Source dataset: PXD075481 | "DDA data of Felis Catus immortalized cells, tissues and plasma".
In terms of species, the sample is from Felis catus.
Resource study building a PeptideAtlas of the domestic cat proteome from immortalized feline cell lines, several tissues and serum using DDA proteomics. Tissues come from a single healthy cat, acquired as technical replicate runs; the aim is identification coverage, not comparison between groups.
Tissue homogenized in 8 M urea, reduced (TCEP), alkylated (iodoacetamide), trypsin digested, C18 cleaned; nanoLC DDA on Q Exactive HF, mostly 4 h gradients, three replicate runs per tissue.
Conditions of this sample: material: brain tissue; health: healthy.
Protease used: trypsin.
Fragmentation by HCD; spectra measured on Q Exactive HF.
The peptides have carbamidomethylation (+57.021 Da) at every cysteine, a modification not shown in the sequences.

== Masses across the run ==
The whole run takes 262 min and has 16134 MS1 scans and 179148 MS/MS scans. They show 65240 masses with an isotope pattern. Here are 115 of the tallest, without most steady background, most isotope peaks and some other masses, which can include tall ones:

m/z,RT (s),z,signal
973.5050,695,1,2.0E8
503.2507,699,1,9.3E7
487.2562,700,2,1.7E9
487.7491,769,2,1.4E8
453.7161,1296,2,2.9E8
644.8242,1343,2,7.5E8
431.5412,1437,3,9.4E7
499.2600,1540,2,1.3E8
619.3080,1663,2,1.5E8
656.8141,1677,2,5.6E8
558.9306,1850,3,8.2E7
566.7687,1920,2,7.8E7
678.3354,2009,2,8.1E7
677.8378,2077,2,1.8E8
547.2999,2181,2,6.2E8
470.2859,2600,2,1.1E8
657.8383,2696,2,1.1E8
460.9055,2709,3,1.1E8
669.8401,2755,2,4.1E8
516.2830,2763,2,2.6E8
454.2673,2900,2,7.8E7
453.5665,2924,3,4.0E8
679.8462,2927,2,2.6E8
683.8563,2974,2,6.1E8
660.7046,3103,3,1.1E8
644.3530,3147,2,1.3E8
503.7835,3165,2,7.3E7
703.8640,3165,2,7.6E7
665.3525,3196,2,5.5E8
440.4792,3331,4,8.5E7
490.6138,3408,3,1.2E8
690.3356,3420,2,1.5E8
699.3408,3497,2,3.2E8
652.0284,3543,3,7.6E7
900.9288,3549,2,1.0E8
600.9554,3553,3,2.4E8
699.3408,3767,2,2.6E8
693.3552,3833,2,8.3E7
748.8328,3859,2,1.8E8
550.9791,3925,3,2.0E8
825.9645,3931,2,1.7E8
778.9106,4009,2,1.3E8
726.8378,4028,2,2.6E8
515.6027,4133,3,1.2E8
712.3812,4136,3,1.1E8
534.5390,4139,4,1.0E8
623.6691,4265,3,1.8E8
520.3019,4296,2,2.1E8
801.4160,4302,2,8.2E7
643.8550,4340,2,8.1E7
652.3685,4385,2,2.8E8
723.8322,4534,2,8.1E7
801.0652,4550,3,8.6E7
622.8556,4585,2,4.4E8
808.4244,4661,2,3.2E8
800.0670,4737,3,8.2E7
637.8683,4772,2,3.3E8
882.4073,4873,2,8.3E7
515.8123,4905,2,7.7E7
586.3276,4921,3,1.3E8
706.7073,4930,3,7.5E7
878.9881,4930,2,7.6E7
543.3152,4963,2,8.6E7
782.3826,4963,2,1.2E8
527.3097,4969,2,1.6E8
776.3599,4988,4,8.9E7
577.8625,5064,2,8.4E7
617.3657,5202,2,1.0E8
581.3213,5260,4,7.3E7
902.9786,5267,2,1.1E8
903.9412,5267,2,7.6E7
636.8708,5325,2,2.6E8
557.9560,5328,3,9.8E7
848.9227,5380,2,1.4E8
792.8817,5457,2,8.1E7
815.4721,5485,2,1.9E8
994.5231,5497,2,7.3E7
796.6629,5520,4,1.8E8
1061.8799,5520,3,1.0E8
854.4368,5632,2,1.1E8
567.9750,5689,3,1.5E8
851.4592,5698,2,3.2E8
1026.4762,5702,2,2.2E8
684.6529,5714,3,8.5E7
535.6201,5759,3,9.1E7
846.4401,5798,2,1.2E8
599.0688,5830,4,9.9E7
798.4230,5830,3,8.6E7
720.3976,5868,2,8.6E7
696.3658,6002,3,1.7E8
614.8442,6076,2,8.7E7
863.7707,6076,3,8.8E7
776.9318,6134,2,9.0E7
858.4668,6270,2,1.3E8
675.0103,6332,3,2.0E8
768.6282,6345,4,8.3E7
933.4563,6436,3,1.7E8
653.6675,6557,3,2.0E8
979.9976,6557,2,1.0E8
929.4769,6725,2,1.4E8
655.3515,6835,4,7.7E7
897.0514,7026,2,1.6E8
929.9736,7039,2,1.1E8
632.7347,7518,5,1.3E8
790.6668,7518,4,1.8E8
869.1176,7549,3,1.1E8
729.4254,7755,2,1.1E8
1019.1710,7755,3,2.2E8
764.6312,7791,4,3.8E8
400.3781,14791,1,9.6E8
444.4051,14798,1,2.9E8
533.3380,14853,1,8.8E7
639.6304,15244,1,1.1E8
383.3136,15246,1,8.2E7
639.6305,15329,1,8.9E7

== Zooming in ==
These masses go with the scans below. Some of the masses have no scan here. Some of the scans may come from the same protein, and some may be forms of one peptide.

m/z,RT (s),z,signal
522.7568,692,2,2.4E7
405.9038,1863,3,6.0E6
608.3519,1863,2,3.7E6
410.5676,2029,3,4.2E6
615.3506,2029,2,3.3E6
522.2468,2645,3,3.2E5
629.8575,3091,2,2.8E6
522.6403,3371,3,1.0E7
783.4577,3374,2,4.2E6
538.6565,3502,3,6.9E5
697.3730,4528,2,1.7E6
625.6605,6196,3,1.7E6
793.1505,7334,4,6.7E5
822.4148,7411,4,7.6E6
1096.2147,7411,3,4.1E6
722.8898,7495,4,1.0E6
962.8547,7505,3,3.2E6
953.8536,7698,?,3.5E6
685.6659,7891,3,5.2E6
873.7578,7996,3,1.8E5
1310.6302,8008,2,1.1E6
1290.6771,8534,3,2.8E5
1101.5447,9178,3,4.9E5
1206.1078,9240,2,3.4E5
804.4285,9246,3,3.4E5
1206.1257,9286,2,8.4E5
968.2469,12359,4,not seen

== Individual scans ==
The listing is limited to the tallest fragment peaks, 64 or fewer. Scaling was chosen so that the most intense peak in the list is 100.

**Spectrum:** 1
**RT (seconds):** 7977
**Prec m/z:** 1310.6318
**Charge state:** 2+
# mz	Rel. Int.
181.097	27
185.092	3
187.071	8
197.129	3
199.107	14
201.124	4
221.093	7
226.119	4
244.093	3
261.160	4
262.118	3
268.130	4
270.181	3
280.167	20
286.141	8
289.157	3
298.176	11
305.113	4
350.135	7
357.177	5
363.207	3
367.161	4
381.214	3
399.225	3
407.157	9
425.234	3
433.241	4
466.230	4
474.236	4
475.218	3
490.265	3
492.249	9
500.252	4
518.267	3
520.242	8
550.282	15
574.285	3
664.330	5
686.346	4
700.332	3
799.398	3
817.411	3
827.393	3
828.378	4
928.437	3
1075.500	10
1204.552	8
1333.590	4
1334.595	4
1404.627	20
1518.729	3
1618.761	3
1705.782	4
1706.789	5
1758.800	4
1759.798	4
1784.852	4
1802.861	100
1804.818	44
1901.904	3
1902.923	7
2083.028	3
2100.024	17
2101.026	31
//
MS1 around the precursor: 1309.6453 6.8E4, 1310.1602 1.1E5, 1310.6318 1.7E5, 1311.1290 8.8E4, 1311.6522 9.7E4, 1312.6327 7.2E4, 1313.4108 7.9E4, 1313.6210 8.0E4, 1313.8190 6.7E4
Fragment matches:
| m/z | ion |
|---|---|
| 550.282 | y4 |
| 664.330 | y5 |
| 827.393 | y6 |
| 928.437 | y7 |
| 1075.500 | y8 |
| 1204.552 | y9 |
| 1333.590 | y10 |
| 1404.627 | y11 |
| 1618.761 | y13 |
| 1705.782 | y14 |
| 1802.861 | y15 |
| 1901.904 | y16 |
| 2100.024 | y18 |
| 221.093 | b2 |
| 520.242 | b5 |
| 817.411 | b8 |
| 1784.852 | y15-H2O |
| 700.332 | b7-H2O |
| 799.398 | b8-H2O |
| 492.249 | a5 |
| 181.097 | int. PT-H2O |
| 185.092 | int. PS |
| 187.071 | int. GE |
| 197.129 | int. VP |
| 199.107 | int. PT |
| 201.124 | int. TV |
| 268.130 | int. PST-H2O |
| 280.167 | int. PTV-H2O |
| 286.141 | int. PST |
| 298.176 | int. PTV |
| 357.177 | int. GIGE |
| 399.225 | int. PSTI |
| 1334.595 | y10 13C |
| 1706.789 | y14 13C |
| 2101.026 | y18 13C |
Candidates, best first:
1) YGIGEPTVPSTIAEEFTYNPFMR isolated at M+1 (prob. 0.99)
Protein: Hydroxyacylglutathione hydrolase, mitochondrial (IGFALS, A0ABI7WDT4)

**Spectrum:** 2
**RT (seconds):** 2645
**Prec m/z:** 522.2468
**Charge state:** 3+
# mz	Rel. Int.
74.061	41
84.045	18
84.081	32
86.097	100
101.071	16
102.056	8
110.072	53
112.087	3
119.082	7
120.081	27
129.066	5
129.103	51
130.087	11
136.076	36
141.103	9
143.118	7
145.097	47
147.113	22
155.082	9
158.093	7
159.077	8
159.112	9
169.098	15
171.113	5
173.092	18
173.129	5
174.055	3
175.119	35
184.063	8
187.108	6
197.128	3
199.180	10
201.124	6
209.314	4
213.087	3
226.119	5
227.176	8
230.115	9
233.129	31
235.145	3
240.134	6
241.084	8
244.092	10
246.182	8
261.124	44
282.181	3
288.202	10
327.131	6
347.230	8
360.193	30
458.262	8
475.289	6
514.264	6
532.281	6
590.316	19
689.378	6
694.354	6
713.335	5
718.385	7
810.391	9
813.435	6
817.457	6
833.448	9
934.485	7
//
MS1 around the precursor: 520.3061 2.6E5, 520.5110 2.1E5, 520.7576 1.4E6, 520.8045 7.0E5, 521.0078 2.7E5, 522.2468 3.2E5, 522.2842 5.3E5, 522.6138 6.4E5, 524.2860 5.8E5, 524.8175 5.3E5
Fragment matches:
| m/z | ion |
|---|---|
| 147.113 | y1 |
| 74.061 | y1^2 |
| 475.289 | y4 |
| 590.316 | y5 |
| 129.103 | y1-H2O |
| 130.087 | y1-NH3 |
| 458.262 | y4-NH3 |
| 101.071 | a1 |
| 84.045 | imm(Q-NH3) |
| 84.081 | imm(K-NH3) |
| 86.097 | imm(L/I) |
Candidates, best first:
1) QNADISAM(ox)QDTINK (prob. 0.90)
Protein: Neurofilament light polypeptide (NEFL, A0ABI7YWN3)

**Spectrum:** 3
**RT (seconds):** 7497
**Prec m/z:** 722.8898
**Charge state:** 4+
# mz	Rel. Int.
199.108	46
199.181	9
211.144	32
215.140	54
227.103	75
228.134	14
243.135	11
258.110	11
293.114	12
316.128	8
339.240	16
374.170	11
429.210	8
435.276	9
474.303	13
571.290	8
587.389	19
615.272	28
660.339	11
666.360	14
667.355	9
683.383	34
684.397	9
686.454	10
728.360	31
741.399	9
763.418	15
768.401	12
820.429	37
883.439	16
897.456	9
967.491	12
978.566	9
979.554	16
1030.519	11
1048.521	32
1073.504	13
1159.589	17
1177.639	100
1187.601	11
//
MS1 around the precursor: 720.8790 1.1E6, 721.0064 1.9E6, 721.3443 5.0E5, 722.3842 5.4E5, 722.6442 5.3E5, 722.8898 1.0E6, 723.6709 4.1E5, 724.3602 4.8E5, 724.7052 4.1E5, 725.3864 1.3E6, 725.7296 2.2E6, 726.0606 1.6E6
Fragment matches:
| m/z | ion |
|---|---|
| 666.360 | y6 |
| 763.418 | y7 |
| 820.429 | y8 |
| 967.491 | y9 |
| 1177.639 | y11 |
| 615.272 | b5 |
| 728.360 | b6 |
| 339.240 | int. PLK |
| 429.210 | int. WEL |
Candidates, best first:
1) IGEWELIQESSVPLKPLFGPGYTGIR isolated at M+2 (prob. 0.75)
2) IGEWELIQ(deam)ESSVPLKPLFGPGYTGIR isolated at M+1 (prob. 0.15)
Deamidation and a 13C precursor both add about 1 Da.
Protein: Triosephosphate isomerase (USP5, A0ABI7XRR2)

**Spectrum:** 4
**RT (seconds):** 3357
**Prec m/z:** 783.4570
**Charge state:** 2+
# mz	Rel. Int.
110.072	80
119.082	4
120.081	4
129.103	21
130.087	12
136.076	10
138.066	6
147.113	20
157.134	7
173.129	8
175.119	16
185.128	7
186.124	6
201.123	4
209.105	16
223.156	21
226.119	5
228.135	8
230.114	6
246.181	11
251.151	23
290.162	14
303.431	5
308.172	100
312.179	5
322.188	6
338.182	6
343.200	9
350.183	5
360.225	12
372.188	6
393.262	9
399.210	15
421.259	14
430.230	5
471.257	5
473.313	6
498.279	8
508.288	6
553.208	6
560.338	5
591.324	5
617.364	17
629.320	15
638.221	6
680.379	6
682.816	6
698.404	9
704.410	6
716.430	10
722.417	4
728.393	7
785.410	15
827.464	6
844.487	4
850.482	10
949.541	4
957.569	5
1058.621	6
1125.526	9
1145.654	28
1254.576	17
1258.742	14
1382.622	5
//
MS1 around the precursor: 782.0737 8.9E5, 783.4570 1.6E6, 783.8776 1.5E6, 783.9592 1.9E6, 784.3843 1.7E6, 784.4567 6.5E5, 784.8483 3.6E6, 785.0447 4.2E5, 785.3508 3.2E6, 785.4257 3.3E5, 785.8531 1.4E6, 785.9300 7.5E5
Fragment matches:
| m/z | ion |
|---|---|
| 147.113 | y1 |
| 246.181 | y2 |
| 360.225 | y3 |
| 473.313 | y4 |
| 560.338 | y5 |
| 617.364 | y6 |
| 716.430 | y7 |
| 844.487 | y8 |
| 957.569 | y9 |
| 1058.621 | y10 |
| 1145.654 | y11 |
| 1258.742 | y12 |
| 698.404 | y13^2 |
| 308.172 | b3 |
| 421.259 | b4 |
| 508.288 | b5 |
| 722.417 | b7 |
| 850.482 | b8 |
| 949.541 | b9 |
| 129.103 | y1-H2O |
| 130.087 | y1-NH3 |
| 343.200 | y3-NH3 |
| 827.464 | y8-NH3 |
| 290.162 | b3-H2O |
| 591.324 | b6-H2O |
| 704.410 | b7-H2O |
| 393.262 | a4 |
| 173.129 | int. LS-CO |
| 201.123 | int. LS |
| 209.105 | int. AH |
| 223.156 | int. HL-CO |
| 228.135 | int. QV |
| 251.151 | int. HL |
| 322.188 | int. AHL |
| 338.182 | int. HLS |
| 372.188 | int. QVGS |
| 430.230 | int. STLQ |
| 110.072 | imm(H) |
Candidates, best first:
1) VAHLSTLQVGSLNVK (prob. 0.99)
Protein: Hydroxyacylglutathione hydrolase, mitochondrial (IGFALS, A0ABI7WDT4)

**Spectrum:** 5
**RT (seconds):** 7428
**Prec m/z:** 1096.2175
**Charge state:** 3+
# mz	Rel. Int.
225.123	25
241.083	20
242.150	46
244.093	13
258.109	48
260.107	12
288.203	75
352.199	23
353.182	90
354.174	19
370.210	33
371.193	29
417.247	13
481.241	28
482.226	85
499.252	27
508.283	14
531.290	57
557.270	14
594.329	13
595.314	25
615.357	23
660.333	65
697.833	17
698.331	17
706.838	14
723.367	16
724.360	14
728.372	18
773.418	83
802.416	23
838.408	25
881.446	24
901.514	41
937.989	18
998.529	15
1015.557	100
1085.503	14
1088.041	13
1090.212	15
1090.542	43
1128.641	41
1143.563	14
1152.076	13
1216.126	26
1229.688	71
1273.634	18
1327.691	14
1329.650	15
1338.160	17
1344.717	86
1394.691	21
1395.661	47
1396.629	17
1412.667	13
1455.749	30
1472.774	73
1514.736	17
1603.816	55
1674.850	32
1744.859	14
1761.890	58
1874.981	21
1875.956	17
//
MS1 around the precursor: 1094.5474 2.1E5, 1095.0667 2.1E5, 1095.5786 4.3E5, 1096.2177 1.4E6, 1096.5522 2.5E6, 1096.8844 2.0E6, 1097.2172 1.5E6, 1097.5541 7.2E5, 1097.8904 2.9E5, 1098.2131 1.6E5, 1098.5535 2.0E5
Fragment matches:
| m/z | ion |
|---|---|
| 288.203 | y2 |
| 417.247 | y3 |
| 531.290 | y4 |
| 660.333 | y5 |
| 773.418 | y6 |
| 901.514 | y7 |
| 1015.557 | y8 |
| 508.283 | y8^2 |
| 1128.641 | y9 |
| 1229.688 | y10 |
| 1344.717 | y11 |
| 1472.774 | y12 |
| 1603.816 | y13 |
| 802.416 | y13^2 |
| 1674.850 | y14 |
| 1761.890 | y15 |
| 881.446 | y15^2 |
| 1874.981 | y16 |
| 937.989 | y16^2 |
| 1088.041 | y19^2 |
| 1152.076 | y20^2 |
| 1216.126 | y21^2 |
| 1273.634 | y22^2 |
| 1338.160 | y23^2 |
| 1394.691 | y24^2 |
| 242.150 | b2 |
| 370.210 | b3 |
| 499.252 | b4 |
| 1412.667 | b12 |
| 706.838 | b12^2 |
| 998.529 | y8-NH3 |
| 1327.691 | y11-NH3 |
| 1455.749 | y12-NH3 |
| 728.372 | y12-NH3^2 |
| 1744.859 | y15-NH3 |
| 1143.563 | y20-NH3^2 |
| 1329.650 | y23-NH3^2 |
| 1514.736 | y26-NH3^2 |
| 225.123 | b2-NH3 |
| 352.199 | b3-H2O |
| 353.182 | b3-NH3 |
| 481.241 | b4-H2O |
| 482.226 | b4-NH3 |
| 594.329 | b5-H2O |
| 595.314 | b5-NH3 |
| 723.367 | b6-H2O |
| 724.360 | b6-NH3 |
| 697.833 | b12-H2O^2 |
| 698.331 | b12-NH3^2 |
| 1090.212 | prec-H2O^3 |
| 1090.542 | prec-NH3^3 |
| 244.093 | int. QD |
| 258.109 | int. QE |
| 260.107 | int. MQ |
| 371.193 | int. LQE |
Candidates, best first:
1) QLQELEDKQNADISAMQDTINKLENELR (prob. 0.99)
Protein: Neurofilament light polypeptide (NEFL, A0ABI7YWN3)

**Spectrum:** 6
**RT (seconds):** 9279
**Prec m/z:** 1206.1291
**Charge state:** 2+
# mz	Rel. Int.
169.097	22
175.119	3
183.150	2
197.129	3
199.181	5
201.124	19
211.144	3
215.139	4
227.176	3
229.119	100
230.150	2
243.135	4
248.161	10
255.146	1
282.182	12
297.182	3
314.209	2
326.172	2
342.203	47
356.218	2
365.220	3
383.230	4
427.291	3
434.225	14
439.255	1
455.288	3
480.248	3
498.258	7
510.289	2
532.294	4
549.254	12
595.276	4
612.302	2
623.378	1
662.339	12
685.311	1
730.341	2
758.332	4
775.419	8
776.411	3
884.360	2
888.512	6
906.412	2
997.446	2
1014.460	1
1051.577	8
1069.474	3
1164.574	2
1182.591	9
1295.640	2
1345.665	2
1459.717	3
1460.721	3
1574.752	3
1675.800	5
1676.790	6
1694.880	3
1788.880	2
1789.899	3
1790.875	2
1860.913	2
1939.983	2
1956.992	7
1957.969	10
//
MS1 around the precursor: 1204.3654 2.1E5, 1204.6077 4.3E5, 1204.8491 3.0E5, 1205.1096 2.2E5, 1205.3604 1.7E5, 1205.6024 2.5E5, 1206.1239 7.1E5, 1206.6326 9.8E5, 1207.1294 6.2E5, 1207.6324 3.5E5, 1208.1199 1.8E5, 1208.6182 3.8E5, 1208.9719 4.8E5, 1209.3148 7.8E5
Fragment matches:
| m/z | ion |
|---|---|
| 248.161 | y2 |
| 434.225 | y4 |
| 549.254 | y5 |
| 662.339 | y6 |
| 775.419 | y7 |
| 888.512 | y8 |
| 1051.577 | y9 |
| 1345.665 | y11 |
| 1459.717 | y12 |
| 1574.752 | y13 |
| 1675.800 | y14 |
| 1788.880 | y15 |
| 1956.992 | y17 |
| 229.119 | b2 |
| 342.203 | b3 |
| 455.288 | b4 |
| 623.378 | b6 |
| 230.150 | y2-H2O |
| 201.124 | a2 |
| 314.209 | a3 |
| 427.291 | a4 |
| 169.097 | int. PA |
| 183.150 | int. LP-CO |
| 197.129 | int. LT-H2O |
| 199.181 | int. LL-CO |
| 211.144 | int. LP |
| 215.139 | int. LT |
| 227.176 | int. LL |
| 243.135 | int. EL |
| 282.182 | int. LPA |
| 356.218 | int. ELL |
| 383.230 | int. PALT |
| 498.258 | int. PALTD |
| 612.302 | int. PALTDN |
| 1460.721 | y12 13C |
| 1676.790 | y14 13C |
Candidates, best first:
1) VELLPALTDNYMYLIIDGETK (prob. 0.99)
Protein: Hydroxyacylglutathione hydrolase, mitochondrial (IGFALS, A0ABI7WDT4)

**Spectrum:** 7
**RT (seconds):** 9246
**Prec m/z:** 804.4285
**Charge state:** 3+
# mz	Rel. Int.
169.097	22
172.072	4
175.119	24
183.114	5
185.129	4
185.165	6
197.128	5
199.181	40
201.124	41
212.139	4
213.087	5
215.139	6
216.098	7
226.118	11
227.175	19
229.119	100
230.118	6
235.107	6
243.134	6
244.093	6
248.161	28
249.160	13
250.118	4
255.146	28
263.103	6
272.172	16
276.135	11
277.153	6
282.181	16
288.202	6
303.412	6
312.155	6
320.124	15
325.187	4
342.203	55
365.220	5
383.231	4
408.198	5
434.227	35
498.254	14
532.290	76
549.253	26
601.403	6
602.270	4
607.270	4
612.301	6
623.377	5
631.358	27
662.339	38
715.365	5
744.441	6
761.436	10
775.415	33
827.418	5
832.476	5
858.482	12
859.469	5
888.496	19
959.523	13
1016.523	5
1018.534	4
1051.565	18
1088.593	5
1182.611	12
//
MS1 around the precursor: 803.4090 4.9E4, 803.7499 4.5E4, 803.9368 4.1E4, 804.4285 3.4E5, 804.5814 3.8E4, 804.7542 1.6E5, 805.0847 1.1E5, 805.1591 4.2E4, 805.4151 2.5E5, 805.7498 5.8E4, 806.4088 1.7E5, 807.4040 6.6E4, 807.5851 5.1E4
Same neutral mass as scan 6, at another charge. The peaks in common include scan 6's b6, y2, y4, y5, y6, y7, y8 and y9.
Fragment matches:
| m/z | ion |
|---|---|
| 248.161 | y2 |
| 434.227 | y4 |
| 549.253 | y5 |
| 662.339 | y6 |
| 775.415 | y7 |
| 888.496 | y8 |
| 1051.565 | y9 |
| 1182.611 | y10 |
| 229.119 | b2 |
| 342.203 | b3 |
| 623.377 | b6 |
| 201.124 | a2 |
| 169.097 | int. PA |
| 185.129 | int. AL |
| 197.128 | int. LT-H2O |
| 199.181 | int. LL-CO |
| 215.139 | int. LT |
| 227.175 | int. LL |
| 243.134 | int. EL |
| 249.160 | int. YL-CO |
| 277.153 | int. YL |
| 282.181 | int. LPA |
| 383.231 | int. PALT |
| 408.198 | int. MYL |
| 498.254 | int. PALTD |
| 612.301 | int. PALTDN |
Candidates, best first:
1) VELLPALTDNYMYLIIDGETK (prob. 0.99)
Protein: Hydroxyacylglutathione hydrolase, mitochondrial (IGFALS, A0ABI7WDT4)

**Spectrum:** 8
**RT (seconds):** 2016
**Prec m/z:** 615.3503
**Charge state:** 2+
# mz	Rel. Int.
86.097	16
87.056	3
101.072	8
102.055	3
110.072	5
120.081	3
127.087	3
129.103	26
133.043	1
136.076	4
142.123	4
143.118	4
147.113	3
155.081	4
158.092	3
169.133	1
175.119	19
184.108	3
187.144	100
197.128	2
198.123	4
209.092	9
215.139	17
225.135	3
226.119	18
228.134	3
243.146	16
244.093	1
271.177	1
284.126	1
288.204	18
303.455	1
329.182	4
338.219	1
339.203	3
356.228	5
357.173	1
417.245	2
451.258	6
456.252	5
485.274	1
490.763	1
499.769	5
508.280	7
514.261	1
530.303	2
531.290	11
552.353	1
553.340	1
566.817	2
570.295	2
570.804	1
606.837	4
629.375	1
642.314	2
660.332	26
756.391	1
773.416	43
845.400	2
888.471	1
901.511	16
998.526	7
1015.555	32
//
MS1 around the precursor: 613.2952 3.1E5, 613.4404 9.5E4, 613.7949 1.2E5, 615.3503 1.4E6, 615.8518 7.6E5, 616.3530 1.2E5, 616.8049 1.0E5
Compared with scan 5, this peptide measures about 2056.94 Da lighter. Recurring here: scan 5's y2, y3, y4, y5, y6, y7, y8 and y8^2.
Fragment matches:
| m/z | ion |
|---|---|
| 175.119 | y1 |
| 288.204 | y2 |
| 417.245 | y3 |
| 531.290 | y4 |
| 660.332 | y5 |
| 773.416 | y6 |
| 901.511 | y7 |
| 451.258 | y7^2 |
| 1015.555 | y8 |
| 508.280 | y8^2 |
| 215.139 | b2 |
| 329.182 | b3 |
| 158.092 | y1-NH3 |
| 271.177 | y2-NH3 |
| 514.261 | y4-NH3 |
| 756.391 | y6-NH3 |
| 998.526 | y8-NH3 |
| 499.769 | y8-NH3^2 |
| 197.128 | b2-H2O |
| 552.353 | b5-H2O |
| 553.340 | b5-NH3 |
| 187.144 | a2 |
| 606.837 | prec-NH3^2 |
| 228.134 | int. IN |
| 243.146 | int. NK |
| 244.093 | int. EN |
| 356.228 | int. INK |
| 485.274 | int. NKLE |
| 86.097 | imm(L/I) |
| 87.056 | imm(N) |
| 102.055 | imm(E) |
Candidates, best first:
1) TINKLENELR (prob. 0.99)
Protein: Neurofilament light polypeptide (NEFL, A0ABI7YWN3)

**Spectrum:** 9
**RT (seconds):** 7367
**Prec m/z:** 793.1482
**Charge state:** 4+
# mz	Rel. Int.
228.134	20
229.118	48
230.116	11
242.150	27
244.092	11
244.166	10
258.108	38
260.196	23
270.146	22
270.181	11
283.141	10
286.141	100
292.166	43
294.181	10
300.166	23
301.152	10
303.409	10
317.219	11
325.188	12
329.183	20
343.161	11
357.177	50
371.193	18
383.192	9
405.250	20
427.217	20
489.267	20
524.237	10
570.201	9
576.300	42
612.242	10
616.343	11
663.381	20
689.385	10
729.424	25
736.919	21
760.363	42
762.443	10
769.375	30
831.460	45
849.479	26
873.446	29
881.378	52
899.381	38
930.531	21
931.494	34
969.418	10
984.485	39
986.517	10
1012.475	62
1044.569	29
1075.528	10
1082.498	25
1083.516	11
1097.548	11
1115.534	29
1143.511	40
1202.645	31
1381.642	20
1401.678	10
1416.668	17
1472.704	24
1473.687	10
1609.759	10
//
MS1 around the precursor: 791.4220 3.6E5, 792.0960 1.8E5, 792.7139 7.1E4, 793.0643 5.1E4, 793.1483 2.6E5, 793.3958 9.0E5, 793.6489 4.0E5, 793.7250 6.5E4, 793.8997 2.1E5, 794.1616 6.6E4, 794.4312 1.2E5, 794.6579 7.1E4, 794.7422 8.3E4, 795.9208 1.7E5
Fragment matches:
| m/z | ion |
|---|---|
| 260.196 | y2 |
| 489.267 | y4 |
| 576.300 | y5 |
| 689.385 | y6 |
| 831.460 | y8 |
| 930.531 | y9 |
| 899.381 | b9 |
| 1012.475 | b10 |
| 1143.511 | b11 |
| 881.378 | b9-H2O |
| 242.150 | int. VAA |
| 329.183 | int. LSQ |
| 343.161 | int. NLD |
| 357.177 | int. LEN |
| 427.217 | int. PSLE |
Candidates, best first:
1) RSYSSSSGSLMPSLENLDLSQVAAISNDLK (prob. 0.90)
Protein: Neurofilament light polypeptide (NEFL, A0ABI7YWN3)

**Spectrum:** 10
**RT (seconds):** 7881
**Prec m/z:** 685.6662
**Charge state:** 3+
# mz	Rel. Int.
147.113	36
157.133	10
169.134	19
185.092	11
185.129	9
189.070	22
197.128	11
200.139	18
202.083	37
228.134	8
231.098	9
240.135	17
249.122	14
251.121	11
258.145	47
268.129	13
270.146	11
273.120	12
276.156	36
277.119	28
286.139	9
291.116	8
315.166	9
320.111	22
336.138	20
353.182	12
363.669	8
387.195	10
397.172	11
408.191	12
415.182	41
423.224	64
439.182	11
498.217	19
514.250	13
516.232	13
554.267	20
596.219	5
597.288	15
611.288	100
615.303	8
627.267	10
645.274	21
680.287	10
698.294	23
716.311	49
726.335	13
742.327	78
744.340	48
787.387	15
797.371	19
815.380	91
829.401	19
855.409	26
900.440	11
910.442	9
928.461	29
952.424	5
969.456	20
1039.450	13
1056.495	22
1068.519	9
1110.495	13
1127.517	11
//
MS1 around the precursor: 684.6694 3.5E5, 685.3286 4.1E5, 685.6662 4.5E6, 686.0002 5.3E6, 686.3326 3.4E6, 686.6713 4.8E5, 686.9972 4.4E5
Fragment matches: none made
Candidates, best first: unassigned

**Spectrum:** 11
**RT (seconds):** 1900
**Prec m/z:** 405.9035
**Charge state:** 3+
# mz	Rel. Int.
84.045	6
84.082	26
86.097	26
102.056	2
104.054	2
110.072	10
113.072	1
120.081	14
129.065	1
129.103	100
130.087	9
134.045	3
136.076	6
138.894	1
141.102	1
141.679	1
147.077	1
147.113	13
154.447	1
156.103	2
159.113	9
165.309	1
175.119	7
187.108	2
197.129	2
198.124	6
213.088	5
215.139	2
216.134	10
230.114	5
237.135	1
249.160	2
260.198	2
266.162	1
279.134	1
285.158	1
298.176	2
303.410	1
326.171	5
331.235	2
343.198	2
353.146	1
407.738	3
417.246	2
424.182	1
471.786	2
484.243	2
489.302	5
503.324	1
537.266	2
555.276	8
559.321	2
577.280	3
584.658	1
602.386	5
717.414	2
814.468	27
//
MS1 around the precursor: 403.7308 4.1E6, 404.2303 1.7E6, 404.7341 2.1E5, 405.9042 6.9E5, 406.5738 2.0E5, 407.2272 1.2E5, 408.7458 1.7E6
Fragment matches:
| m/z | ion |
|---|---|
| 147.113 | y1 |
| 260.198 | y2 |
| 331.235 | y3 |
| 489.302 | y5 |
| 602.386 | y6 |
| 717.414 | y7 |
| 814.468 | y8 |
| 407.738 | y8^2 |
| 471.786 | y9^2 |
| 187.108 | b2 |
| 129.103 | y1-H2O |
| 130.087 | y1-NH3 |
| 159.113 | a2 |
| 230.114 | int. SAA |
| 326.171 | int. PDL |
| 343.198 | int. LSAA |
| 484.243 | int. PDLSA |
| 555.276 | int. PDLSAA |
| 84.082 | imm(K-NH3) |
| 86.097 | imm(L/I) |
Candidates, best first:
1) VSSKPDLSAALK (prob. 0.99)
Protein: Neurofilament light polypeptide (NEFL, A0ABI7YWN3)

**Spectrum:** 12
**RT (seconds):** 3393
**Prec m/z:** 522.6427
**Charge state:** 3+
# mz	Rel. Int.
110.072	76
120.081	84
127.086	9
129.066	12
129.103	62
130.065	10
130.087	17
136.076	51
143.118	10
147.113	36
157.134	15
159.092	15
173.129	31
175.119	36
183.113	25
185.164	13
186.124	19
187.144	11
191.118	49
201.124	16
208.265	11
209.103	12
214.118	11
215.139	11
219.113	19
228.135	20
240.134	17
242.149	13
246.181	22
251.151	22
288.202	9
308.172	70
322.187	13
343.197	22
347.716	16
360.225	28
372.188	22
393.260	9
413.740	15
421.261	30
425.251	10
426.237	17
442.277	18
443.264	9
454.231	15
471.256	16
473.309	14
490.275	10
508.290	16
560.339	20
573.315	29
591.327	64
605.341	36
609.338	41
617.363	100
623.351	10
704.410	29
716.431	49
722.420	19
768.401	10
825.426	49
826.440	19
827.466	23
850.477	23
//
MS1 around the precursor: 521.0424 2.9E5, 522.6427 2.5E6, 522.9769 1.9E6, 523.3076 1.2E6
Same neutral mass as scan 4, in a different charge state. The peaks in common include scan 4's b8, y1, y2, y3, y4, y5, y6 and y7.
Fragment matches:
| m/z | ion |
|---|---|
| 147.113 | y1 |
| 246.181 | y2 |
| 360.225 | y3 |
| 473.309 | y4 |
| 560.339 | y5 |
| 617.363 | y6 |
| 716.431 | y7 |
| 308.172 | b3 |
| 421.261 | b4 |
| 508.290 | b5 |
| 609.338 | b6 |
| 722.420 | b7 |
| 850.477 | b8 |
| 129.103 | y1-H2O |
| 130.087 | y1-NH3 |
| 343.197 | y3-NH3 |
| 827.466 | y8-NH3 |
| 413.740 | y8-H2O^2 |
| 490.275 | b5-H2O |
| 591.327 | b6-H2O |
| 704.410 | b7-H2O |
| 143.118 | a2 |
| 393.260 | a4 |
| 173.129 | int. LS-CO |
| 183.113 | int. LS-H2O |
| 186.124 | int. NV-CO |
| 187.144 | int. TL-CO |
| 201.124 | int. LS |
| 209.103 | int. AH |
| 214.118 | int. NV |
| 215.139 | int. TL |
| 228.135 | int. QV |
| 242.149 | int. LQ |
| 251.151 | int. HL |
| 322.187 | int. AHL |
| 372.188 | int. QVGS |
| 110.072 | imm(H) |
Candidates, best first:
1) VAHLSTLQVGSLNVK (prob. 0.99)
Protein: Hydroxyacylglutathione hydrolase, mitochondrial (IGFALS, A0ABI7WDT4)
Likely interfering peptide: AFGYYGPLR/2 at m/z 522.27, with y1 175.119, b2 219.113, y2 288.202, y4 442.277, y5 605.341, y6 768.401, y7 825.426

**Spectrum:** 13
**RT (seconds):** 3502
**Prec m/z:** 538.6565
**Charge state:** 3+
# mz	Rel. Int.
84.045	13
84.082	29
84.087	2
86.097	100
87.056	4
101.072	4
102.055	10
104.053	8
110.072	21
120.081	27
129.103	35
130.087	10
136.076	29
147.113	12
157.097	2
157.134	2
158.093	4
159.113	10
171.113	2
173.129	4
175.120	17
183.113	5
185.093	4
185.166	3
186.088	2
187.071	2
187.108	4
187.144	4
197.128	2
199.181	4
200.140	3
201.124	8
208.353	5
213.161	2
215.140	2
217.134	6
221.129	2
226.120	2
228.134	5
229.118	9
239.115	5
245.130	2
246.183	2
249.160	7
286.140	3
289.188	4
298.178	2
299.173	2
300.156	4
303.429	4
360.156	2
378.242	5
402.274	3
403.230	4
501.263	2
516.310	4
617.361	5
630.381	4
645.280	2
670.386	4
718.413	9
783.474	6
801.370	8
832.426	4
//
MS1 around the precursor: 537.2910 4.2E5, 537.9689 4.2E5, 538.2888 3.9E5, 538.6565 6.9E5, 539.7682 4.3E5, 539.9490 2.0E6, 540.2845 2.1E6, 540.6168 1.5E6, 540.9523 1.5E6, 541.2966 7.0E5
Fragment matches:
| m/z | ion |
|---|---|
| 147.113 | y1 |
| 289.188 | y3 |
| 403.230 | y4 |
| 516.310 | y5 |
| 617.361 | y6 |
| 718.413 | y7 |
| 129.103 | b2^2 |
| 670.386 | b6 |
| 783.474 | b7 |
| 130.087 | y1-NH3 |
| 200.140 | y2-H2O |
| 201.124 | y2-NH3 |
| 299.173 | int. LNA |
| 300.156 | int. LGE |
| 84.045 | imm(E-H2O) |
| 84.082 | imm(K-NH3) |
| 86.097 | imm(L/I) |
| 87.056 | imm(N) |
| 102.055 | imm(E) |
Candidates, best first:
1) KKNLGELITTLNAAK (prob. 0.99)
Protein: Triosephosphate isomerase (USP5, A0ABI7XRR2)

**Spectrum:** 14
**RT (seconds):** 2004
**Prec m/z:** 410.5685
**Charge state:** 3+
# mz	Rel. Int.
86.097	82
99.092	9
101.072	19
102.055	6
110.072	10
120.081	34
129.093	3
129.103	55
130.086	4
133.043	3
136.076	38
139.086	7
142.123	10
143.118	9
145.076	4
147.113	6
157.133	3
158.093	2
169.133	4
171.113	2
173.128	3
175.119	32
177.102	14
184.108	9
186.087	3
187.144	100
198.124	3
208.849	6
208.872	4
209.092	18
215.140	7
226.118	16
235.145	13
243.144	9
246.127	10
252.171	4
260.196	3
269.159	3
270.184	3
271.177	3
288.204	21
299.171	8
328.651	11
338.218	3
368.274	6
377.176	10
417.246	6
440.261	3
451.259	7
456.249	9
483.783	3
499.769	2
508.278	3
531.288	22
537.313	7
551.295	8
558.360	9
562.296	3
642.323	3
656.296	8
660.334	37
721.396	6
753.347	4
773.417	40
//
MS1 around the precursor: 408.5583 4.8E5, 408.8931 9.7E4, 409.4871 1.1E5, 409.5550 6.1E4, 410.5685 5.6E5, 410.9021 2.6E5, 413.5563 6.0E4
Same neutral mass as scan 8, in a different charge state and at about the same time. Shared peaks include that scan's y1, y2, y3, y4, y5, y6, y7^2 and y8^2.
Fragment matches:
| m/z | ion |
|---|---|
| 175.119 | y1 |
| 288.204 | y2 |
| 417.246 | y3 |
| 531.288 | y4 |
| 660.334 | y5 |
| 773.417 | y6 |
| 451.259 | y7^2 |
| 508.278 | y8^2 |
| 215.140 | b2 |
| 158.093 | y1-NH3 |
| 271.177 | y2-NH3 |
| 642.323 | y5-H2O |
| 499.769 | y8-NH3^2 |
| 187.144 | a2 |
| 243.144 | int. NK |
| 86.097 | imm(L/I) |
| 102.055 | imm(E) |
Candidates, best first:
1) TINKLENELR (prob. 0.99)
Protein: Neurofilament light polypeptide (NEFL, A0ABI7YWN3)

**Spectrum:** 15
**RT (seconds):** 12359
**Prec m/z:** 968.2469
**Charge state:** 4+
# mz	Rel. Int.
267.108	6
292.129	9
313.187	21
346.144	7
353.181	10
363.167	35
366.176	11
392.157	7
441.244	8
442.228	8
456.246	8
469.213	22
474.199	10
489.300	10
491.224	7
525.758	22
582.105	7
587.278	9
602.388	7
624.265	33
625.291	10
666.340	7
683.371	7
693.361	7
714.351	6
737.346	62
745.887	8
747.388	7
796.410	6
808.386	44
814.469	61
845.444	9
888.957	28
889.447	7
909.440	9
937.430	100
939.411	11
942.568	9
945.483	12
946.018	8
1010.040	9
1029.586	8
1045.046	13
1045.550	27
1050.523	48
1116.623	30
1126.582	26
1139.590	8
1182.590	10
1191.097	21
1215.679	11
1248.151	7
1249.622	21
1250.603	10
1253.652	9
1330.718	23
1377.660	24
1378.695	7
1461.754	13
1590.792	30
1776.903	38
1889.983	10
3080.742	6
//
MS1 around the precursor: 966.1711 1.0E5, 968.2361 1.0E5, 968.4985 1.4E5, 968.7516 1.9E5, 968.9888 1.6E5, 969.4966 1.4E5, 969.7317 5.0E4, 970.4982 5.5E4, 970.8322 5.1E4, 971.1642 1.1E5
Relative to scan 11, the neutral mass is about 2654.27 Da heavier. Recurring here: that scan's y5, y6 and y8.
Fragment matches:
| m/z | ion |
|---|---|
| 489.300 | y5 |
| 602.388 | y6 |
| 814.469 | y8 |
| 942.568 | y9 |
| 1029.586 | y10 |
| 1116.623 | y11 |
| 1215.679 | y12 |
| 1330.718 | y13 |
| 1461.754 | y14 |
| 1590.792 | y15 |
| 845.444 | y16^2 |
| 1776.903 | y17 |
| 888.957 | y17^2 |
| 1889.983 | y18 |
| 945.483 | y18^2 |
| 1045.046 | y20^2 |
| 1126.582 | y21^2 |
| 366.176 | b3 |
| 624.265 | b5 |
| 737.346 | b6 |
| 808.386 | b7 |
| 937.430 | b8 |
| 469.213 | b8^2 |
| 1050.523 | b9 |
| 525.758 | b9^2 |
| 1249.622 | b11 |
| 1377.660 | b12 |
| 745.887 | b13^2 |
| 267.108 | int. HE |
| 292.129 | int. QY |
| 313.187 | int. LQA |
| 346.144 | int. MDV |
| 363.167 | int. QYA |
| 441.244 | int. LQAQ |
| 442.228 | int. AELQ |
| 491.224 | int. QYAQ |
| 1045.550 | y20^2 13C |
Candidates, best first:
1) VHEEEIAELQAQIQYAQISVEMDVSSKPDLSAALK (prob. 0.99)
Protein: Neurofilament light polypeptide (NEFL, A0ABI7YWN3)

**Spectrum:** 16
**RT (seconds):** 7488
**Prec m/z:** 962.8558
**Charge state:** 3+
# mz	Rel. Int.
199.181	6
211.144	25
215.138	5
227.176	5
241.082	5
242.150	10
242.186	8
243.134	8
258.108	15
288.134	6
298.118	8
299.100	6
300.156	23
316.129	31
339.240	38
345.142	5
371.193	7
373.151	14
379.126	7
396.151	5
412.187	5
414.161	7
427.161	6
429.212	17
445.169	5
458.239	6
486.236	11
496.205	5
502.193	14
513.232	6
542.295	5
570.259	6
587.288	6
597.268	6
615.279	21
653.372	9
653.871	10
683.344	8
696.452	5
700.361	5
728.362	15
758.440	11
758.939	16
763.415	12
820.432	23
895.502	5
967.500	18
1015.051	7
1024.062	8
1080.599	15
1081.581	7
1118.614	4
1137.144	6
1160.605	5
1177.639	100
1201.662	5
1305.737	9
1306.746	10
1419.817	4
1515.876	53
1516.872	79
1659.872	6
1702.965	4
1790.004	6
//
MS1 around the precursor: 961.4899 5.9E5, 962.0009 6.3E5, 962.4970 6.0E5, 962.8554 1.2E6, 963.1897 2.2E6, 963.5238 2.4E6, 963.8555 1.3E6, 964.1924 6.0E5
Fragment matches:
| m/z | ion |
|---|---|
| 763.415 | y7 |
| 820.432 | y8 |
| 967.500 | y9 |
| 1080.599 | y10 |
| 1177.639 | y11 |
| 1305.737 | y12 |
| 653.372 | y12^2 |
| 1515.876 | y14 |
| 758.440 | y14^2 |
| 300.156 | b3 |
| 486.236 | b4 |
| 615.279 | b5 |
| 728.362 | b6 |
| 1160.605 | y11-NH3 |
| 1015.051 | y19-NH3^2 |
| 597.268 | b5-H2O |
| 458.239 | a4 |
| 587.288 | a5 |
| 199.181 | int. LI-CO |
| 211.144 | int. PL |
| 215.138 | int. EL-CO |
| 227.176 | int. LI |
| 242.150 | int. IQ |
| 242.186 | int. LK |
| 243.134 | int. EL |
| 258.108 | int. QE |
| 288.134 | int. EW-CO |
| 298.118 | int. EW-H2O |
| 316.129 | int. EW |
| 339.240 | int. PLK |
| 345.142 | int. QES |
| 371.193 | int. IQE |
| 373.151 | int. GEW |
| 429.212 | int. WEL |
| 502.193 | int. GEWE |
| 542.295 | int. WELI |
| 653.871 | y12^2 13C |
| 758.939 | y14^2 13C |
| 1306.746 | y12 13C |
| 1516.872 | y14 13C |
Candidates, best first:
1) IGEWELIQESSVPLKPLFGPGYTGIR (prob. 0.90)
Protein: Triosephosphate isomerase (USP5, A0ABI7XRR2)

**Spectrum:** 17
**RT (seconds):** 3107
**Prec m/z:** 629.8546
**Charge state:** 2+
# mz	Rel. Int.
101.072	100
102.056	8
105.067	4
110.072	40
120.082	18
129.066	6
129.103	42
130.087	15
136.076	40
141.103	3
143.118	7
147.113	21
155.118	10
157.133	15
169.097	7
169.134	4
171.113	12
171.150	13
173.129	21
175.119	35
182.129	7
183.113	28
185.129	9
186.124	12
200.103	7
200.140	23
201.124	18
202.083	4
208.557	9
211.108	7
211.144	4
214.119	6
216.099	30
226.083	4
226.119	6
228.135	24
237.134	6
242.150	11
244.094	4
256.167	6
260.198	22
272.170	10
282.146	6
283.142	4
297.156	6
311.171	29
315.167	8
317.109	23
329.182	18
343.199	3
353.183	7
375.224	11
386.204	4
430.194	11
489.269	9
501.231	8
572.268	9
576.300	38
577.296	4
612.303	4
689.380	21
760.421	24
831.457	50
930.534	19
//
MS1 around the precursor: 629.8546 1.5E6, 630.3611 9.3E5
Compared with scan 9, the neutral mass is about 1910.87 Da lighter. Shared peaks include scan 9's y2, y4, y5, y6, y8 and y9.
Fragment matches:
| m/z | ion |
|---|---|
| 147.113 | y1 |
| 260.198 | y2 |
| 375.224 | y3 |
| 489.269 | y4 |
| 576.300 | y5 |
| 689.380 | y6 |
| 760.421 | y7 |
| 831.457 | y8 |
| 930.534 | y9 |
| 201.124 | b2 |
| 329.182 | b3 |
| 129.103 | y1-H2O |
| 130.087 | y1-NH3 |
| 183.113 | b2-H2O |
| 311.171 | b3-H2O |
| 173.129 | a2 |
| 242.150 | int. VAA |
| 256.167 | int. AAI |
| 297.156 | int. SQV-H2O |
| 315.167 | int. SQV |
| 317.109 | int. SND |
| 343.199 | int. AAIS |
| 386.204 | int. SQVA |
| 430.194 | int. ISND |
| 101.072 | imm(Q) |
Candidates, best first:
1) LSQVAAISNDLK (prob. 0.99)
Protein: Neurofilament light polypeptide (NEFL, A0ABI7YWN3)

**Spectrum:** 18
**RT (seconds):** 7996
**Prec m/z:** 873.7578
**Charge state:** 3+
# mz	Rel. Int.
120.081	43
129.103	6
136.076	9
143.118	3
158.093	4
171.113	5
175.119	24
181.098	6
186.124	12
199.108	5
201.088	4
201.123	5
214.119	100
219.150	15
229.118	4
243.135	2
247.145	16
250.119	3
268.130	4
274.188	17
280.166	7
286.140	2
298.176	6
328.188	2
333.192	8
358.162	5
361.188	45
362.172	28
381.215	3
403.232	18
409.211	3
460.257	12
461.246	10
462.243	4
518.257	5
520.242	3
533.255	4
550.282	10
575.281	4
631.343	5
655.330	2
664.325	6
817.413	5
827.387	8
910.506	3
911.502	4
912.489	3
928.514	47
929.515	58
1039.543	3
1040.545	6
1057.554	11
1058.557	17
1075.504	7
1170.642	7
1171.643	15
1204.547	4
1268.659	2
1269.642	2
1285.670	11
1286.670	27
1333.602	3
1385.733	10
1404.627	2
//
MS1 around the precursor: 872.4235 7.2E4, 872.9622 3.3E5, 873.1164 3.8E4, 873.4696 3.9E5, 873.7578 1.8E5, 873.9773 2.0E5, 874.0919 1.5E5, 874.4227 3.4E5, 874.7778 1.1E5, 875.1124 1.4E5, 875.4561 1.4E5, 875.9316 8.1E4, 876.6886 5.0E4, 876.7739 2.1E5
Fragment matches:
| m/z | ion |
|---|---|
| 175.119 | y1 |
| 550.282 | y4 |
| 664.325 | y5 |
| 827.387 | y6 |
| 1075.504 | y8 |
| 1204.547 | y9 |
| 1333.602 | y10 |
| 1404.627 | y11 |
| 520.242 | b5 |
| 817.413 | b8 |
| 1286.670 | b13 |
| 158.093 | y1-NH3 |
| 533.255 | y4-NH3 |
| 1268.659 | b13-H2O |
| 268.130 | int. PST-H2O |
| 280.166 | int. PTV-H2O |
| 286.140 | int. PST |
| 298.176 | int. PTV |
| 120.081 | imm(F) |
| 136.076 | imm(Y) |
Candidates, best first:
1) YGIGEPTVPSTIAEEFTYNPFMR (prob. 0.90)
Protein: Hydroxyacylglutathione hydrolase, mitochondrial (IGFALS, A0ABI7WDT4)

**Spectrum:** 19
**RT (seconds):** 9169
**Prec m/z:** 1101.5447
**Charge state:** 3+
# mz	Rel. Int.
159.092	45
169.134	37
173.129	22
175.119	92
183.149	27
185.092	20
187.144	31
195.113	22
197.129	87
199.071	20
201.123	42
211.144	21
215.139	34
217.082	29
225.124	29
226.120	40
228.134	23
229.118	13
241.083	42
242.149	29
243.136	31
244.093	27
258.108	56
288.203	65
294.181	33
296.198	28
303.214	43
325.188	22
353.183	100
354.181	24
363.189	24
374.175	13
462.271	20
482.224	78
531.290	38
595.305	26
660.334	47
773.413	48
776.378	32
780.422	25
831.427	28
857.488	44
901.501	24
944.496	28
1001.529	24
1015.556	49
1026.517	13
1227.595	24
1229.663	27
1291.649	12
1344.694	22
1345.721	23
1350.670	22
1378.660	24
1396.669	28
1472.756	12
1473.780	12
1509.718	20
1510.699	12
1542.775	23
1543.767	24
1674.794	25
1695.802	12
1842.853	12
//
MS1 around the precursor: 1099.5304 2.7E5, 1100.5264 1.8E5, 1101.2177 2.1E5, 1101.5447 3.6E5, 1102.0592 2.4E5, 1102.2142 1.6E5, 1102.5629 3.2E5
Relative to scan 5, the neutral mass is about 15.98 Da heavier. Recurring here: that scan's y4, y5, y6, y7, y8, y10, y11 and y12.
Fragment matches:
| m/z | ion |
|---|---|
| 175.119 | y1 |
| 288.203 | y2 |
| 531.290 | y4 |
| 660.334 | y5 |
| 773.413 | y6 |
| 901.501 | y7 |
| 1015.556 | y8 |
| 1229.663 | y10 |
| 1344.694 | y11 |
| 1472.756 | y12 |
| 242.149 | b2 |
| 225.124 | b2-NH3 |
| 353.183 | b3-NH3 |
| 482.224 | b4-NH3 |
| 595.305 | b5-NH3 |
Candidates, best first:
1) QLQELEDKQNADISAM(ox)QDTINKLENELR (prob. 0.90)
Protein: Neurofilament light polypeptide (NEFL, A0ABI7YWN3)

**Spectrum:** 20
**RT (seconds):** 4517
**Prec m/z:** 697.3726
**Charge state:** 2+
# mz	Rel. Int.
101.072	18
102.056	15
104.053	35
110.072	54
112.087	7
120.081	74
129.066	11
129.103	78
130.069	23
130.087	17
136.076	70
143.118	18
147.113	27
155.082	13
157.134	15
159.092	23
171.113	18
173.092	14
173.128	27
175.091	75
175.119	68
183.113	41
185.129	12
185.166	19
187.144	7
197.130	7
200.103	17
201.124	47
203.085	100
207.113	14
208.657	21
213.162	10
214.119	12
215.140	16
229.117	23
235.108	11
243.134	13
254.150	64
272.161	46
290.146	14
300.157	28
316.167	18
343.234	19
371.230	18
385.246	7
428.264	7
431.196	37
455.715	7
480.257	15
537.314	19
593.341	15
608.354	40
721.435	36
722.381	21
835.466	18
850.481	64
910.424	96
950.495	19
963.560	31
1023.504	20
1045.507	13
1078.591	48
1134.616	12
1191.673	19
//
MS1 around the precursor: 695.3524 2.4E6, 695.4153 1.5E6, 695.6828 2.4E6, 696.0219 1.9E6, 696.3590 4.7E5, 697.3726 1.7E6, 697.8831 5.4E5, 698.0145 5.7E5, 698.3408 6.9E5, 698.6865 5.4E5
Fragment matches:
| m/z | ion |
|---|---|
| 147.113 | y1 |
| 537.314 | y4 |
| 608.354 | y5 |
| 721.435 | y6 |
| 850.481 | y7 |
| 963.560 | y8 |
| 1078.591 | y9 |
| 1191.673 | y10 |
| 203.085 | b2 |
| 316.167 | b3 |
| 431.196 | b4 |
| 129.103 | y1-H2O |
| 130.087 | y1-NH3 |
| 175.091 | a2 |
| 300.157 | int. ALD |
| 102.056 | imm(E) |
| 104.053 | imm(M) |
| 112.087 | imm(R-NH3) |
| 136.076 | imm(Y) |
Candidates, best first:
1) MALDIEIAAYRK (prob. 0.99)
Protein: Neurofilament light polypeptide (NEFL, A0ABI7YWN3)

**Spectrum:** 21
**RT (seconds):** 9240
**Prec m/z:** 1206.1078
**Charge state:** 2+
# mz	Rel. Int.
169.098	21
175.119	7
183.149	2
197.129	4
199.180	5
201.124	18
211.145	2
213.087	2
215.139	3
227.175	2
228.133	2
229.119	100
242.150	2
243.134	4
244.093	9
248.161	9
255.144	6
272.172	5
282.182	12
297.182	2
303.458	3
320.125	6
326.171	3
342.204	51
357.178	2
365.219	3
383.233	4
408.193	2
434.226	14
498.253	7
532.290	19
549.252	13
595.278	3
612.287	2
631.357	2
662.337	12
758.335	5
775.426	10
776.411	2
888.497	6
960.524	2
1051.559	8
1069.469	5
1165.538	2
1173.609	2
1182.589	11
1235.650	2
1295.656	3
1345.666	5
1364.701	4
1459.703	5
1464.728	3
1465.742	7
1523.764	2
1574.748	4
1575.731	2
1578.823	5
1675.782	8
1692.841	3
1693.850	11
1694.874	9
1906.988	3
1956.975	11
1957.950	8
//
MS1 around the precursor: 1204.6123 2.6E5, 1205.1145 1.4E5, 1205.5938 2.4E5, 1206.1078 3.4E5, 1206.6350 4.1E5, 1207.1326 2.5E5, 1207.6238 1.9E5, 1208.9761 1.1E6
The same precursor as scan 6. Shared peaks include scan 6's y7, y8, y9, y11, y12, y13, y14 and y17.
Fragment matches:
| m/z | ion |
|---|---|
| 248.161 | y2 |
| 434.226 | y4 |
| 549.252 | y5 |
| 662.337 | y6 |
| 775.426 | y7 |
| 888.497 | y8 |
| 1051.559 | y9 |
| 1182.589 | y10 |
| 1345.666 | y11 |
| 1459.703 | y12 |
| 1574.748 | y13 |
| 1675.782 | y14 |
| 1956.975 | y17 |
| 229.119 | b2 |
| 342.204 | b3 |
| 1523.764 | b13 |
| 201.124 | a2 |
| 169.098 | int. PA |
| 183.149 | int. LP-CO |
| 197.129 | int. LT-H2O |
| 199.180 | int. LL-CO |
| 211.145 | int. LP |
| 215.139 | int. LT |
| 227.175 | int. LL |
| 243.134 | int. EL |
| 282.182 | int. LPA |
| 408.193 | int. MYL |
| 498.253 | int. PALTD |
Candidates, best first:
1) VELLPALTDNYMYLIIDGETK (prob. 0.99)
Protein: Hydroxyacylglutathione hydrolase, mitochondrial (IGFALS, A0ABI7WDT4)

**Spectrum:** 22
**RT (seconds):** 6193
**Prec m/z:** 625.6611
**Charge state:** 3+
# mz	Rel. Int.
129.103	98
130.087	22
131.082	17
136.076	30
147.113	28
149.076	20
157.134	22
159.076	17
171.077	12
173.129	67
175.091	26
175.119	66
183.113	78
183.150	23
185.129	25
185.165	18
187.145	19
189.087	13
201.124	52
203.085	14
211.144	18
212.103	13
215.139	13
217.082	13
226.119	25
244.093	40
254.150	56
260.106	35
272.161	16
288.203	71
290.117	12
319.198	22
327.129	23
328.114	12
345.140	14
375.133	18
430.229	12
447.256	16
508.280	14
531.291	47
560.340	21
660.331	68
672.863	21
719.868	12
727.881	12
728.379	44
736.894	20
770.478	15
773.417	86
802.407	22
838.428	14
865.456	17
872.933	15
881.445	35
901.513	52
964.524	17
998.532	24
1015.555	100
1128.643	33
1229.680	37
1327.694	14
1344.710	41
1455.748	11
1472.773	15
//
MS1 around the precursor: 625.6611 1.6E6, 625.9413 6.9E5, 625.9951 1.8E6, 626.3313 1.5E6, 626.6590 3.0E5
Against scan 8, this peptide measures about 645.28 Da heavier. Recurring here: that scan's y1, y2, y4, y5, y6, y7, y8 and y8^2.
Fragment matches:
| m/z | ion |
|---|---|
| 175.119 | y1 |
| 288.203 | y2 |
| 531.291 | y4 |
| 660.331 | y5 |
| 773.417 | y6 |
| 901.513 | y7 |
| 1015.555 | y8 |
| 508.280 | y8^2 |
| 1128.643 | y9 |
| 1229.680 | y10 |
| 672.863 | y11^2 |
| 1472.773 | y12 |
| 736.894 | y12^2 |
| 802.407 | y13^2 |
| 881.445 | y15^2 |
| 201.124 | b2 |
| 272.161 | b3 |
| 998.532 | y8-NH3 |
| 1327.694 | y11-NH3 |
| 1455.748 | y12-NH3 |
| 727.881 | y12-H2O^2 |
| 728.379 | y12-NH3^2 |
| 872.933 | y15-NH3^2 |
| 183.113 | b2-H2O |
| 254.150 | b3-H2O |
| 173.129 | a2 |
| 131.082 | int. SA-CO |
| 159.076 | int. SA |
| 175.091 | int. AM-CO |
| 187.145 | int. TI-CO |
| 189.087 | int. DT-CO |
| 203.085 | int. AM |
| 215.139 | int. TI |
| 217.082 | int. DT |
| 244.093 | int. QD |
| 260.106 | int. MQ |
| 290.117 | int. SAM |
| 327.129 | int. QDT-H2O |
| 345.140 | int. QDT |
| 375.133 | int. MQD |
Candidates, best first:
1) ISAMQDTINKLENELR (prob. 0.99)
Protein: Neurofilament light polypeptide (NEFL, A0ABI7YWN3)

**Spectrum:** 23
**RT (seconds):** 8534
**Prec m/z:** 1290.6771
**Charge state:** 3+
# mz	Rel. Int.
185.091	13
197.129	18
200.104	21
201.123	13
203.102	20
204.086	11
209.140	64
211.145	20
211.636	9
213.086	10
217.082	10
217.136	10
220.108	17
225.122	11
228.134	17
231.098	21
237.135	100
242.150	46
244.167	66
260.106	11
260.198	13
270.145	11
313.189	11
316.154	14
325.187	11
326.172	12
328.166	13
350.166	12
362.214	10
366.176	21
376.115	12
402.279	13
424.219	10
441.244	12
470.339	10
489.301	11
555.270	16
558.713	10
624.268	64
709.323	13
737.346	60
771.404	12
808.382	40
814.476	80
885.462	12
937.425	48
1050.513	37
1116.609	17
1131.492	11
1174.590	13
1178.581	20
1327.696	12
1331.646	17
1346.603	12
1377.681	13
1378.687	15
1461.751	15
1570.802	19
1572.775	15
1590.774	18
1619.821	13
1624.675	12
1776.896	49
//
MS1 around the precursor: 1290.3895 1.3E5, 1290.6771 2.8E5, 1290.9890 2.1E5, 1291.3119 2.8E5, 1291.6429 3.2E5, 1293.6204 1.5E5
Same neutral mass as scan 15, in a different charge state, but 64 min earlier. The peaks in common include that scan's b9, b12, y5, y8, y11, y14, y15 and y17.
Fragment matches:
| m/z | ion |
|---|---|
| 260.198 | y2 |
| 402.279 | y4 |
| 489.301 | y5 |
| 814.476 | y8 |
| 1116.609 | y11 |
| 1461.751 | y14 |
| 1590.774 | y15 |
| 1776.896 | y17 |
| 237.135 | b2 |
| 366.176 | b3 |
| 624.268 | b5 |
| 737.346 | b6 |
| 808.382 | b7 |
| 937.425 | b8 |
| 1050.513 | b9 |
| 1178.581 | b10 |
| 1377.681 | b12 |
| 1572.775 | y15-H2O |
| 209.140 | a2 |
| 185.091 | int. PD-CO |
| 200.104 | int. QA |
| 201.123 | int. IS |
| 213.086 | int. PD |
| 242.150 | int. LQ |
| 313.189 | int. LQA |
| 326.172 | int. PDL |
| 376.115 | int. EMD |
| 441.244 | int. LQAQ |
| 1378.687 | b12 13C |
Candidates, best first:
1) VHEEEIAELQAQIQYAQISVEMDVSSKPDLSAALK (prob. 0.99)
Protein: Neurofilament light polypeptide (NEFL, A0ABI7YWN3)

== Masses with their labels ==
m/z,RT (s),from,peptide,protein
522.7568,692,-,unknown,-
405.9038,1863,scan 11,VSSKPDLSAALK,NEFL
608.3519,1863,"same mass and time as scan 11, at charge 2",VSSKPDLSAALK,NEFL
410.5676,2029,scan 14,TINKLENELR,NEFL
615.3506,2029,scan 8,TINKLENELR,NEFL
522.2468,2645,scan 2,QNADISAM(ox)QDTINK,NEFL
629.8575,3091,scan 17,LSQVAAISNDLK,NEFL
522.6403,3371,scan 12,VAHLSTLQVGSLNVK,IGFALS
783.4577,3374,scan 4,VAHLSTLQVGSLNVK,IGFALS
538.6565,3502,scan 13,KKNLGELITTLNAAK,USP5
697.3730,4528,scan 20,MALDIEIAAYRK,NEFL
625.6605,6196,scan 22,ISAMQDTINKLENELR,NEFL
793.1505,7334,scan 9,RSYSSSSGSLMPSLENLDLSQVAAISNDLK,NEFL
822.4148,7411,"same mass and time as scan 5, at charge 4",QLQELEDKQNADISAMQDTINKLENELR,NEFL
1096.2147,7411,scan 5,QLQELEDKQNADISAMQDTINKLENELR,NEFL
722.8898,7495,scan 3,IGEWELIQESSVPLKPLFGPGYTGIR isolated at M+2 (uncertain),USP5
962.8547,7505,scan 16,IGEWELIQESSVPLKPLFGPGYTGIR,USP5
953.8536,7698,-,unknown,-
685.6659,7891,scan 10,unknown,-
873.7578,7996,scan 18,YGIGEPTVPSTIAEEFTYNPFMR,IGFALS
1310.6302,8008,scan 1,YGIGEPTVPSTIAEEFTYNPFMR isolated at M+1,IGFALS
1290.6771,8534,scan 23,VHEEEIAELQAQIQYAQISVEMDVSSKPDLSAALK,NEFL
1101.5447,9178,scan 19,QLQELEDKQNADISAM(ox)QDTINKLENELR,NEFL
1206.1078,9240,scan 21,VELLPALTDNYMYLIIDGETK,IGFALS
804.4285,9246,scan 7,VELLPALTDNYMYLIIDGETK,IGFALS
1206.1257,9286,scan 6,VELLPALTDNYMYLIIDGETK,IGFALS
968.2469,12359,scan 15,VHEEEIAELQAQIQYAQISVEMDVSSKPDLSAALK,NEFL

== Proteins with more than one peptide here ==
- Scans 1, 4, 6, 7, 12, 18 and 21: 3 peptides of Hydroxyacylglutathione hydrolase, mitochondrial (IGFALS, A0ABI7WDT4). These scans cover residues 52-72, 138-152 and 253-275 of its 524 residues.
- Scans 2, 5, 8, 9, 11, 14, 15, 17, 19, 20, 22 and 23: 9 peptides of Neurofilament light polypeptide (NEFL, A0ABI7YWN3). These scans cover residues 76-105, 247-281, 354-381 and 402-413 of its 564 residues.
- Scans 3, 13 and 16: 2 peptides of Triosephosphate isomerase (USP5, A0ABI7XRR2). These scans cover residues 337-362 and 860-874 of its 1090 residues.